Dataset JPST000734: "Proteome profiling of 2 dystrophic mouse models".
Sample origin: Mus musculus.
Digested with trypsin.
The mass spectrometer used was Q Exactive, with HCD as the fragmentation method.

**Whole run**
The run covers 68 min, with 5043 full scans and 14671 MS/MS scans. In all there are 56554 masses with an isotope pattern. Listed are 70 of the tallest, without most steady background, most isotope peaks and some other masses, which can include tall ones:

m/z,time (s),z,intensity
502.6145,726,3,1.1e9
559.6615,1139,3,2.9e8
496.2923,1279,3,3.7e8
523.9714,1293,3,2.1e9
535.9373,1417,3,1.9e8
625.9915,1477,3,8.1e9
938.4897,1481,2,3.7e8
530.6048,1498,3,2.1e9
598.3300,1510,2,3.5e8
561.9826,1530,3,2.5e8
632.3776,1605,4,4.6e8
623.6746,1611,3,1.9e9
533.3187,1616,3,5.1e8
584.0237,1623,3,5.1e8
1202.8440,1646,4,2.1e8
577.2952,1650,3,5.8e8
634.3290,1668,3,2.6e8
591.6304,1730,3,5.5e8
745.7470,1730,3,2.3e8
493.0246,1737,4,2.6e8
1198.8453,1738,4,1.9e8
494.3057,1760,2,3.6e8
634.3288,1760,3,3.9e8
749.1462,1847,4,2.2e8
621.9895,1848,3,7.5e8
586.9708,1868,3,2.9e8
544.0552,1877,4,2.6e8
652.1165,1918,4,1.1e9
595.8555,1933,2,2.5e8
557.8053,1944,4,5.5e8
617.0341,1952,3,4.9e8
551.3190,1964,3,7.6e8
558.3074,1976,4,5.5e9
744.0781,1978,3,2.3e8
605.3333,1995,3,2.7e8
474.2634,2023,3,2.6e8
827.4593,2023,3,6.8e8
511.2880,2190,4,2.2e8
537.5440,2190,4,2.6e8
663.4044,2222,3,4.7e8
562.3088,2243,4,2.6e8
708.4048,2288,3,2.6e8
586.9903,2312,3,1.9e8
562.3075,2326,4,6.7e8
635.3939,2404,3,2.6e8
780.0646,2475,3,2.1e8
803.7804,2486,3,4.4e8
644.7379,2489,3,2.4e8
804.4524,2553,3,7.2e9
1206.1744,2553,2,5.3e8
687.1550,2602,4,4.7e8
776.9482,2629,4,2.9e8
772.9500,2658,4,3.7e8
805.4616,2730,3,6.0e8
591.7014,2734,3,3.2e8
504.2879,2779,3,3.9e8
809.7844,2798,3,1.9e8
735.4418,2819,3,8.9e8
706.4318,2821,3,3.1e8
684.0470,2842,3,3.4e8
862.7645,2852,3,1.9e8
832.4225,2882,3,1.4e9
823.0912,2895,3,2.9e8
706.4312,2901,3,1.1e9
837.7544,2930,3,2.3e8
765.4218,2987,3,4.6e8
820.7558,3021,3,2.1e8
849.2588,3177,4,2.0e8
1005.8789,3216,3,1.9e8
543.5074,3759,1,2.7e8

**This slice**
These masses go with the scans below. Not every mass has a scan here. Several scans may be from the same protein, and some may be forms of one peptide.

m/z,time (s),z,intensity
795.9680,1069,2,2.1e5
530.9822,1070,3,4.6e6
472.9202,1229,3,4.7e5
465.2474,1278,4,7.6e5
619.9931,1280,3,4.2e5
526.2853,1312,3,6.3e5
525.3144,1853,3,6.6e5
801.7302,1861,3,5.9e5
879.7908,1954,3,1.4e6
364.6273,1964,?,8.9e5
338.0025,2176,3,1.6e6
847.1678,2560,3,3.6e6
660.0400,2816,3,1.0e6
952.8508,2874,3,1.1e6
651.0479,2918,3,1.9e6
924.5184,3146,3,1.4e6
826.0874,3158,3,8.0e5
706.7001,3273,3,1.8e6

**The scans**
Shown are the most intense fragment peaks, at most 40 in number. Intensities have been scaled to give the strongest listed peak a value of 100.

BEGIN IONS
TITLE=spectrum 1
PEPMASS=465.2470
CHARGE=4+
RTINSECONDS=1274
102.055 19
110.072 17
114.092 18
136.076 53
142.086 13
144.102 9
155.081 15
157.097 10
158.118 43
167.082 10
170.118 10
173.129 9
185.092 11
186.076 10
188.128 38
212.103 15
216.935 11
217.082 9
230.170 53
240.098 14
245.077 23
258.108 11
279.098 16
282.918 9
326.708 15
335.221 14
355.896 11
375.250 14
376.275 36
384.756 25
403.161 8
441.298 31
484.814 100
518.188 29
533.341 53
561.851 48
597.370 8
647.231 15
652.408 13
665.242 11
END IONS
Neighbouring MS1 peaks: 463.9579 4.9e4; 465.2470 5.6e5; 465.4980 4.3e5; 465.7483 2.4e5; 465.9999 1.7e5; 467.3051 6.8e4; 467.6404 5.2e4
Hits:
* QEYDEAGPSIVHRK(tmt) (firm, 99%)
Annotation: 376.275 y1 +K(tmt), 335.221 y3 2+ +HR, 384.756 y4 2+ +V, 441.298 y5 2+ +I, 484.814 y6 2+ +S, 533.341 y7 2+ +P, 355.896 y7 3+, 561.851 y8 2+ +G, 597.370 y9 2+ +A, 258.108 b2 +QE, 665.242 b5 +YDE, 652.408 y3-NH3, 326.708 y3-NH3 2+, 240.098 b2-H2O, 403.161 b3-H2O, 518.188 b4-H2O, 647.231 b5-H2O, 155.081 internal GP, 157.097 internal PS-CO, 167.082 internal PS-H2O, 185.092 internal PS, 217.082 internal DE-CO, 245.077 internal DE, 279.098 internal YD, 102.055 immonium E, 110.072 immonium H, 136.076 immonium Y, 230.170 tag ion

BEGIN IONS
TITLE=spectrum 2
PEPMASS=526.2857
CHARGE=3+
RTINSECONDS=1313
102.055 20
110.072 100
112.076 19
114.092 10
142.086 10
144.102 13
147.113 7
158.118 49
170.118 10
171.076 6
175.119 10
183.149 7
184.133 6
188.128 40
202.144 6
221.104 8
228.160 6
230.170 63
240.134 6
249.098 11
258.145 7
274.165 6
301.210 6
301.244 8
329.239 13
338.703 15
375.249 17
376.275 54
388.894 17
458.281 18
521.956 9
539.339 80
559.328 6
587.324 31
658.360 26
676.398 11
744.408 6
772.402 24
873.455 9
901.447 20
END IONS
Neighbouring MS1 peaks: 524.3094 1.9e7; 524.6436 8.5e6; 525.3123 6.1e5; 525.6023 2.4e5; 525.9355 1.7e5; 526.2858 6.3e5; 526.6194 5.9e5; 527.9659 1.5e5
Hits:
* (tmt)-VEEANEHYK(tmt) (firm, 99%)
Annotation: 376.275 y1 +K(tmt), 539.339 y2 +Y, 676.398 y3 +H, 338.703 y3 2+, 329.239 b1 +(tmt)-V, 458.281 b2 +E, 587.324 b3 +E, 658.360 b4 +A, 772.402 b5 +N, 901.447 b6 +E, 301.244 a1, 559.328 a3, 744.408 a5, 873.455 a6, 102.055 immonium E, 110.072 immonium H, 230.170 tag ion

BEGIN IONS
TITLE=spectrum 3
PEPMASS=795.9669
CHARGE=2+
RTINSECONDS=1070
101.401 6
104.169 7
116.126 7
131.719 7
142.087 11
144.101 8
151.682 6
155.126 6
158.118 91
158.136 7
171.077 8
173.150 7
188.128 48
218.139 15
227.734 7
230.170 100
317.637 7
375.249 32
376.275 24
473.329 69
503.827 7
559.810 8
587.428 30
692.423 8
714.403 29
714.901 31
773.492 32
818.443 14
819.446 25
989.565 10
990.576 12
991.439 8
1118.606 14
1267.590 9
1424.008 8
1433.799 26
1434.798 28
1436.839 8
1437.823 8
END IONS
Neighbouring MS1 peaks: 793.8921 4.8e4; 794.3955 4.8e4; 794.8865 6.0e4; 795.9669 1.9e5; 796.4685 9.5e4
Hits:
* (tmt)-K(tmt)ADSEEPK(tmt) (firm, 98%)
Annotation: 376.275 y1 +K(tmt), 473.329 y2 +P, 818.443 y5 +SEE, 587.428 b1 +(tmt)-K(tmt), 773.492 b3 +AD, 989.565 b5 +SE, 1118.606 b6 +E, 559.810 b6 2+, 230.170 tag ion, 990.576 b5 iso1

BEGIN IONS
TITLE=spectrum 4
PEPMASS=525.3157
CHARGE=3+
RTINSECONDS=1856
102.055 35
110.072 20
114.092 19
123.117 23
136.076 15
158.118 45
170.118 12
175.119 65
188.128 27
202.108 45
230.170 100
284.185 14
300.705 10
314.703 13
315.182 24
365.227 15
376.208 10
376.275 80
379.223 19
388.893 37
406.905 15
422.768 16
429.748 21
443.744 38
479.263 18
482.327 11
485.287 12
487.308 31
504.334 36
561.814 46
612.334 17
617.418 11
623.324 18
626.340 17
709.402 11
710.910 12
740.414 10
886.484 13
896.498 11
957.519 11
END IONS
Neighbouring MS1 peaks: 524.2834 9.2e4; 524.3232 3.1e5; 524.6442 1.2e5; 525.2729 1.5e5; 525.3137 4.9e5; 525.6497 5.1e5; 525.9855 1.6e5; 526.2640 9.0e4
Hits:
* (tmt)-RLEEEALQK(tmt) (firm, 99%)
Annotation: 376.275 y1 +K(tmt), 504.334 y2 +Q, 617.418 y3 +L, 314.703 b3 2+ +(tmt)-RLE, 379.223 b4 2+ +E, 886.484 b5 +E, 443.744 b5 2+, 957.519 b6 +A, 479.263 b6 2+, 487.308 y2-NH3, 482.327 b2-NH3, 740.414 b4-NH3, 102.055 immonium E, 230.170 tag ion

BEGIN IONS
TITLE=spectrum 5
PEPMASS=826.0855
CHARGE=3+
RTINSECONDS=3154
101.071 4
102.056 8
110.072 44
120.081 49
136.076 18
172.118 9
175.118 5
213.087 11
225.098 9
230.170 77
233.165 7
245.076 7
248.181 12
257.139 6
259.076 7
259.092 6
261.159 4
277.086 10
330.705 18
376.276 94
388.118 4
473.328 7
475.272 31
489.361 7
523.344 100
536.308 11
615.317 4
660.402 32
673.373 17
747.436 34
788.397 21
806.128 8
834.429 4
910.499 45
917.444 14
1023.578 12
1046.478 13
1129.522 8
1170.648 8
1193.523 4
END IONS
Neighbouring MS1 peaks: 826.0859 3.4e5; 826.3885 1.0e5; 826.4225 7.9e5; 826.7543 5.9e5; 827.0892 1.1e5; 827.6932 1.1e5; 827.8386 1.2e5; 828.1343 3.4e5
Hits: no confident match

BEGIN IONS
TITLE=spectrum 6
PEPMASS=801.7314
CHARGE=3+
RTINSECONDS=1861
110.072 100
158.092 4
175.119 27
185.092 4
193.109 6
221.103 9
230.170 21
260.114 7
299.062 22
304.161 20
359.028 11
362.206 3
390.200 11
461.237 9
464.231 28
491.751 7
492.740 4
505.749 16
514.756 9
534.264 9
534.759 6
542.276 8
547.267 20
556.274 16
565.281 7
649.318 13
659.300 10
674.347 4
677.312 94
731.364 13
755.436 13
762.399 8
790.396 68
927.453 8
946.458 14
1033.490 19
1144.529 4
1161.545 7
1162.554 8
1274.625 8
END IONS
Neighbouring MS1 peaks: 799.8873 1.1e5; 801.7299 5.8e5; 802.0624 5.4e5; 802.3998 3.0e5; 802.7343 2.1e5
Hits:
* (tmt)-C(cam)ASEIHTTLQSSQGGALEER (firm, 99%)
Annotation: 175.119 y1 +R, 304.161 y2 +E, 674.347 y6, 731.364 y7 +G, 946.458 y9 +SQ, 1033.490 y10 +S, 1161.545 y11 +Q, 1274.625 y12 +L, 390.200 b1 +(tmt)-C(cam), 461.237 b2 +A, 677.312 b4 +SE, 790.396 b5 +I, 927.453 b6 +H, 464.231 b6 2+, 514.756 b7 2+ +T, 565.281 b8 2+ +T, 158.092 y1-NH3, 1144.529 y11-NH3, 659.300 b4-H2O, 505.749 b7-H2O 2+, 556.274 b8-H2O 2+, 362.206 a1, 649.318 a4, 762.399 a5, 110.072 immonium H, 230.170 tag ion, 1162.554 y11 iso1

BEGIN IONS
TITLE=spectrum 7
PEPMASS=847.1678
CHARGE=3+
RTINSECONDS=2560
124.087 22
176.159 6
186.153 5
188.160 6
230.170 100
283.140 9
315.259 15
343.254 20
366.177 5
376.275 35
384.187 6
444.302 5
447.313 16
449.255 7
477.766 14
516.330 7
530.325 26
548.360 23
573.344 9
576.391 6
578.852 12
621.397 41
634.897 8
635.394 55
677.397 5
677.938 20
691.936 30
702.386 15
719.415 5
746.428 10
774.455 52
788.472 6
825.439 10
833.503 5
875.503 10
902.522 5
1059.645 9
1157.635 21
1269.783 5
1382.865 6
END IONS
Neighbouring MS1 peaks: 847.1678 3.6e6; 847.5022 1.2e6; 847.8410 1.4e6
Hits:
* (tmt)-ITEEK(tmt)PLLPGQTPETAK(tmt) (firm, 99%)
Annotation: 376.275 y1 +K(tmt), 447.313 y2 +A, 548.360 y3 +T, 677.397 y4 +E, 774.455 y5 +P, 875.503 y6 +T, 1157.635 y9 +PGQ, 343.254 b1 +(tmt)-I, 444.302 b2 +T, 573.344 b3 +E, 702.386 b4 +E, 1059.645 b5 +K(tmt), 530.325 b5 2+, 578.852 b6 2+ +P, 1269.783 b7 +L, 635.394 b7 2+, 1382.865 b8 +L, 691.936 b8 2+, 315.259 a1, 283.140 internal PGQ, 384.187 internal PGQT, 230.170 tag ion

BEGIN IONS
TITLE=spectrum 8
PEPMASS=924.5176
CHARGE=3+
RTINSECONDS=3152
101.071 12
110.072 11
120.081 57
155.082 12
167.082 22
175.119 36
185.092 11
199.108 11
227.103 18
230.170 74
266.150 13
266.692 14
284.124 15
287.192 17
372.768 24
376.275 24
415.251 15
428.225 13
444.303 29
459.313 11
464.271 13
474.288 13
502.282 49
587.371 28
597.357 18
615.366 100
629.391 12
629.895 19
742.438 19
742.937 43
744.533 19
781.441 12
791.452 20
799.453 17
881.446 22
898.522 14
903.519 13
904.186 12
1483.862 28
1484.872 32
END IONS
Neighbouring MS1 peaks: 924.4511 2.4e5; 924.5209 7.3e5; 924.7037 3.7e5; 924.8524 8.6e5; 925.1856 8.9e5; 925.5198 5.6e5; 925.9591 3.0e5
Hits:
* (tmt)-GQSLPSVM(ox)GSVPEGVLEDIK(tmt)VR (good, 90%)
Annotation: 175.119 y1 +R, 744.533 y4 +IK(tmt)V, 372.768 y4 2+, 629.391 y9 2+, 1483.862 y11 +PE, 742.438 y11 2+, 287.192 b1 +(tmt)-G, 415.251 b2 +Q, 502.282 b3 +S, 615.366 b4 +L, 799.453 b6 +PS, 898.522 b7 +V, 597.357 b4-H2O, 781.441 b6-H2O, 474.288 a3, 587.371 a4, 167.082 internal PS-H2O, 185.092 internal PS, 199.108 internal PE-CO, 227.103 internal PE, 284.124 internal PEG, 101.071 immonium Q, 230.170 tag ion, 629.895 y9 2+ iso1, 1484.872 y11 iso1

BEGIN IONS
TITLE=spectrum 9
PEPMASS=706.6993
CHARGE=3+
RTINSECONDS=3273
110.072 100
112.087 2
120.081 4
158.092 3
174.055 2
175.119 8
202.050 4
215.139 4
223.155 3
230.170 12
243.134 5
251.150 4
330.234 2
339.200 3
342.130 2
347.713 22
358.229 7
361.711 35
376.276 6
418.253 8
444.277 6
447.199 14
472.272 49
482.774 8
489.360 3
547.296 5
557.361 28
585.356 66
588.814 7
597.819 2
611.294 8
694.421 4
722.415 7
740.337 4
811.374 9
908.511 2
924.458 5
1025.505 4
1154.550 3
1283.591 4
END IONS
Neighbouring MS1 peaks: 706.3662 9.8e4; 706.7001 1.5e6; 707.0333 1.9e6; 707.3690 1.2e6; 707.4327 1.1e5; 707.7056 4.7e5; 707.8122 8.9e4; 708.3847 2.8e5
Hits:
* (tmt)-GANLHLEETLAEFW(diox)AR (good, 85%)
* anything else (speculative, 15%)
Annotation: 175.119 y1 +R, 611.294 y4 +FW(diox)A, 740.337 y5 +E, 811.374 y6 +A, 924.458 y7 +L, 1025.505 y8 +T, 1154.550 y9 +E, 1283.591 y10 +E, 358.229 b2 +(tmt)-GA, 472.272 b3 +N, 585.356 b4 +L, 722.415 b5 +H, 361.711 b5 2+, 418.253 b6 2+ +L, 482.774 b7 2+ +E, 547.296 b8 2+ +E, 597.819 b9 2+ +T, 158.092 y1-NH3, 447.199 y3-NH3, 588.814 b9-H2O 2+, 330.234 a2, 444.277 a3, 557.361 a4, 694.421 a5, 215.139 internal TL, 223.155 internal LH-CO, 243.134 internal LE, 251.150 internal LH, 110.072 immonium H, 112.087 immonium R-NH3, 120.081 immonium F, 230.170 tag ion

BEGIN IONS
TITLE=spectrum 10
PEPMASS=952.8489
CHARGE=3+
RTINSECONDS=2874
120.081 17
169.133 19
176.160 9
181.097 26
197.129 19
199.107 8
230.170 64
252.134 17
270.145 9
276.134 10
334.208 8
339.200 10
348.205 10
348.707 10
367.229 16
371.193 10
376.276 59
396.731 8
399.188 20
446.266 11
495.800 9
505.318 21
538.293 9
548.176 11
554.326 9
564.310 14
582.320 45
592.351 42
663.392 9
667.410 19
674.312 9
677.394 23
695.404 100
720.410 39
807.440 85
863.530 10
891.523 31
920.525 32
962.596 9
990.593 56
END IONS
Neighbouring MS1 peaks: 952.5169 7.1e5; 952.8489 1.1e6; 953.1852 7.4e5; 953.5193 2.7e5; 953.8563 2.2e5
Hits:
* (tmt)-HGGTIPVVPTAEFQ(deam)DRISGASEK(tmt) with an M+1 precursor (fair, 80%)
* (tmt)-HGGTIPVVPTAEFQDRISGASEK(tmt) with an M+2 precursor (speculative, 10%)
Annotation, assuming the first: 376.276 y1 +K(tmt), 505.318 y2 +E, 592.351 y3 +S, 663.392 y4 +A, 720.410 y5 +G, 807.440 y6 +S, 920.525 y7 +I, 367.229 b1 +(tmt)-H, 582.320 b4 +GGT, 695.404 b5 +I, 348.205 b5 2+, 396.731 b6 2+ +P, 891.523 b7 +V, 446.266 b7 2+, 990.593 b8 +V, 495.800 b8 2+, 564.310 b4-H2O, 677.394 b5-H2O, 339.200 b5-H2O 2+, 554.326 a4, 667.410 a5, 863.530 a7, 962.596 a8, 169.133 internal PV-CO, 181.097 internal PT-H2O, 197.129 internal PV, 199.107 internal PT, 252.134 internal PTA-H2O, 270.145 internal PTA, 399.188 internal PTAE, 120.081 immonium F, 230.170 tag ion, 348.707 b5 2+ iso1

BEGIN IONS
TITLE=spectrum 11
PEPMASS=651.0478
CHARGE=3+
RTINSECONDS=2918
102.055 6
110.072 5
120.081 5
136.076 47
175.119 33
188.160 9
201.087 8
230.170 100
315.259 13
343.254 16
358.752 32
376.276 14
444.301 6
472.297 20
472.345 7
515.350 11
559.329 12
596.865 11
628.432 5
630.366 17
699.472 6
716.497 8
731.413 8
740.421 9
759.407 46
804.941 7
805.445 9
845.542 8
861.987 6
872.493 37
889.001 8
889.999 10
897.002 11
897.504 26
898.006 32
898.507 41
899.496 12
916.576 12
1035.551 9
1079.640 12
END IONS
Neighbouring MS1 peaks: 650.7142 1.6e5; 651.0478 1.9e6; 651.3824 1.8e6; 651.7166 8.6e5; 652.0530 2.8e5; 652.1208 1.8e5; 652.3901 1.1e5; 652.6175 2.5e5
Hits:
* (tmt)-LESAELYAEAIK(tmt)R (firm, 99%)
Annotation: 175.119 y1 +R, 716.497 y4 +AIK(tmt), 358.752 y4 2+, 845.542 y5 +E, 916.576 y6 +A, 1079.640 y7 +Y, 596.865 y8 2+ +L, 740.421 y11 2+ +SAE, 804.941 y12 2+ +E, 343.254 b1 +(tmt)-L, 472.297 b2 +E, 559.329 b3 +S, 630.366 b4 +A, 759.407 b5 +E, 872.493 b6 +L, 1035.551 b7 +Y, 515.350 y2-NH3, 628.432 y3-NH3, 699.472 y4-NH3, 731.413 y11-H2O 2+, 315.259 a1, 444.301 a2, 201.087 internal AE, 102.055 immonium E, 136.076 immonium Y, 230.170 tag ion, 805.445 y12 2+ iso1

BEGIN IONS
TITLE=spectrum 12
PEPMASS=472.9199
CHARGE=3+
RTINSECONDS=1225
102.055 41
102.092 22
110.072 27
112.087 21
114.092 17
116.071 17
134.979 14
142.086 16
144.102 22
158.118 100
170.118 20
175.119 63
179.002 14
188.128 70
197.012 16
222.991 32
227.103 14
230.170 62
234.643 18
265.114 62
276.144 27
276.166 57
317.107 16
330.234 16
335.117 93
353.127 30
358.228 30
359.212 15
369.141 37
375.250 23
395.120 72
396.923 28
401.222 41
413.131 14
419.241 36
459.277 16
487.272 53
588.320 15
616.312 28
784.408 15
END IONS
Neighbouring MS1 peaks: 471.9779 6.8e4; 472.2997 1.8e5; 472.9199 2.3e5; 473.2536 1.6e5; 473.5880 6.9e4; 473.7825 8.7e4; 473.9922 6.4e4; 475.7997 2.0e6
Hits:
* (tmt)-GAEEPERPFR (firm, 99%)
Annotation: 175.119 y1 +R, 419.241 y3 +PF, 401.222 y6 2+ +PER, 358.228 b2 +(tmt)-GA, 487.272 b3 +E, 616.312 b4 +E, 784.408 y6-NH3, 330.234 a2, 459.277 a3, 588.320 a4, 102.055 immonium E, 112.087 immonium R-NH3, 230.170 tag ion

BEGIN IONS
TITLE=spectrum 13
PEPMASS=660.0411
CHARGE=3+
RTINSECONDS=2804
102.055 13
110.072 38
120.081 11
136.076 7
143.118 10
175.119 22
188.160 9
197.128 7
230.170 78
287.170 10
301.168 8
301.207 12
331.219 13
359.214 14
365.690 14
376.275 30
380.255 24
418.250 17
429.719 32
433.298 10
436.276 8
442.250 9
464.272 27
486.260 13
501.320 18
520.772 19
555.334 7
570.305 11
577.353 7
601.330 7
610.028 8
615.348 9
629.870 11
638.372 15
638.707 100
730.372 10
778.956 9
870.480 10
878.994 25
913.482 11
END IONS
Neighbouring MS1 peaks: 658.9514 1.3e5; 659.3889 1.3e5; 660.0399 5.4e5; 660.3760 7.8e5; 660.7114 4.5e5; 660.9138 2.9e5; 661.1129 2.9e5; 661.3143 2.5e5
Hits:
* (tmt)-EM(ox)LTQELENLK(tmt)R (good, 90%)
Annotation: 175.119 y1 +R, 380.255 y4 2+ +NLK(tmt), 501.320 y6 2+ +LE, 629.870 y8 2+ +QE, 359.214 b1 +(tmt)-E, 442.250 b2-CH4SO, 555.334 b3-CH4SO, 913.482 b6-CH4SO, 331.219 a1, 638.707 precursor-CH4SO 3+, 102.055 immonium E, 230.170 tag ion

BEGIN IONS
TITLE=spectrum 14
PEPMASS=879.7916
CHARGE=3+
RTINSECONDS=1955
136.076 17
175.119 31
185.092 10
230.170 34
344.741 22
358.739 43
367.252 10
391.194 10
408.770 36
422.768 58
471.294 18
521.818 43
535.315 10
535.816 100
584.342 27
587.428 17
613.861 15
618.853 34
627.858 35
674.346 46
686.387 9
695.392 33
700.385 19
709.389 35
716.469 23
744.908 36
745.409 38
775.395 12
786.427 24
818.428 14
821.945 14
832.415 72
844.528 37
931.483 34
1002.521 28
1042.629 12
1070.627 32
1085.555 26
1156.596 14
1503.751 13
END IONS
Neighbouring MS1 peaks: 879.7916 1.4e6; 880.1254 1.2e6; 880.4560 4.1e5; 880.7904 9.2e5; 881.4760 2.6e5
Hits:
* (tmt)-K(tmt)EQPEPSYAM(ox)AVGTPSVSER (firm, 99%)
Annotation: 175.119 y1 +R, 391.194 y3 +SE, 674.346 y6 +PSV, 775.395 y7 +T, 832.415 y8 +G, 931.483 y9 +V, 1002.521 y10 +A, 587.428 b1 +(tmt)-K(tmt), 716.469 b2 +E, 358.739 b2 2+, 844.528 b3 +Q, 422.768 b3 2+, 471.294 b4 2+ +P, 1070.627 b5 +E, 535.816 b5 2+, 584.342 b6 2+ +P, 627.858 b7 2+ +S, 709.389 b8 2+ +Y, 744.908 b9 2+ +A, 818.428 b10 2+ +M(ox), 1085.555 y11-CH4SO, 1156.596 y12-CH4SO, 1503.751 y15-CH4SO, 618.853 b7-H2O 2+, 700.385 b8-H2O 2+, 1042.629 a5, 185.092 internal PS, 136.076 immonium Y, 230.170 tag ion, 745.409 b9 2+ iso1

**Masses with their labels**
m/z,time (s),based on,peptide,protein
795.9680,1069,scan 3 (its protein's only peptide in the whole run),(tmt)-K(tmt)ADSEEPK(tmt),Nup153 (rests on one peptide)
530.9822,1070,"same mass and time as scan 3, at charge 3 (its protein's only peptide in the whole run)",(tmt)-K(tmt)ADSEEPK(tmt),Nup153 (rests on one peptide)
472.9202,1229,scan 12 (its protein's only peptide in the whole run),(tmt)-GAEEPERPFR,Tasor (rests on one peptide)
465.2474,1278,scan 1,QEYDEAGPSIVHRK(tmt),Acta1 (or a close relative)
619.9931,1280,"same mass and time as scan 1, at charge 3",QEYDEAGPSIVHRK(tmt),Acta1 (or a close relative)
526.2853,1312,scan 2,(tmt)-VEEANEHYK(tmt),Arhgap29
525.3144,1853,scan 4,(tmt)-RLEEEALQK(tmt),Arhgap29
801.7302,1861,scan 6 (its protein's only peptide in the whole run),(tmt)-C(cam)ASEIHTTLQSSQGGALEER,Syne2 (rests on one peptide)
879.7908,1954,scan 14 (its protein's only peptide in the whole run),(tmt)-K(tmt)EQPEPSYAM(ox)AVGTPSVSER,Pxn (rests on one peptide)
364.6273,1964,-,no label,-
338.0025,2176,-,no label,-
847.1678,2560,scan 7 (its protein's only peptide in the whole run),(tmt)-ITEEK(tmt)PLLPGQTPETAK(tmt),Ndrg2 (rests on one peptide)
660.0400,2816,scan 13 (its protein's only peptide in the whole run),(tmt)-EM(ox)LTQELENLK(tmt)R,Pcnt (rests on one peptide)
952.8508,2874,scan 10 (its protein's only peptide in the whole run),(tmt)-HGGTIPVVPTAEFQ(deam)DRISGASEK(tmt) with an M+1 precursor (uncertain),Glud1 (rests on one peptide)
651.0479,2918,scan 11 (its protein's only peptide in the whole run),(tmt)-LESAELYAEAIK(tmt)R,Mrpl40 (rests on one peptide)
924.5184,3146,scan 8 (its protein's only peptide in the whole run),(tmt)-GQSLPSVM(ox)GSVPEGVLEDIK(tmt)VR,Actr10 (rests on one peptide)
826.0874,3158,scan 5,no label,-
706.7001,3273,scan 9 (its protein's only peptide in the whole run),(tmt)-GANLHLEETLAEFW(diox)AR,Gpc1 (rests on one peptide)

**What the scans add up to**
- Scans 2 and 4: 2 peptides of Rho GTPase-activating protein 29 (Arhgap29, Q8CGF1). These scans cover residues 373-390 of its 1266 residues.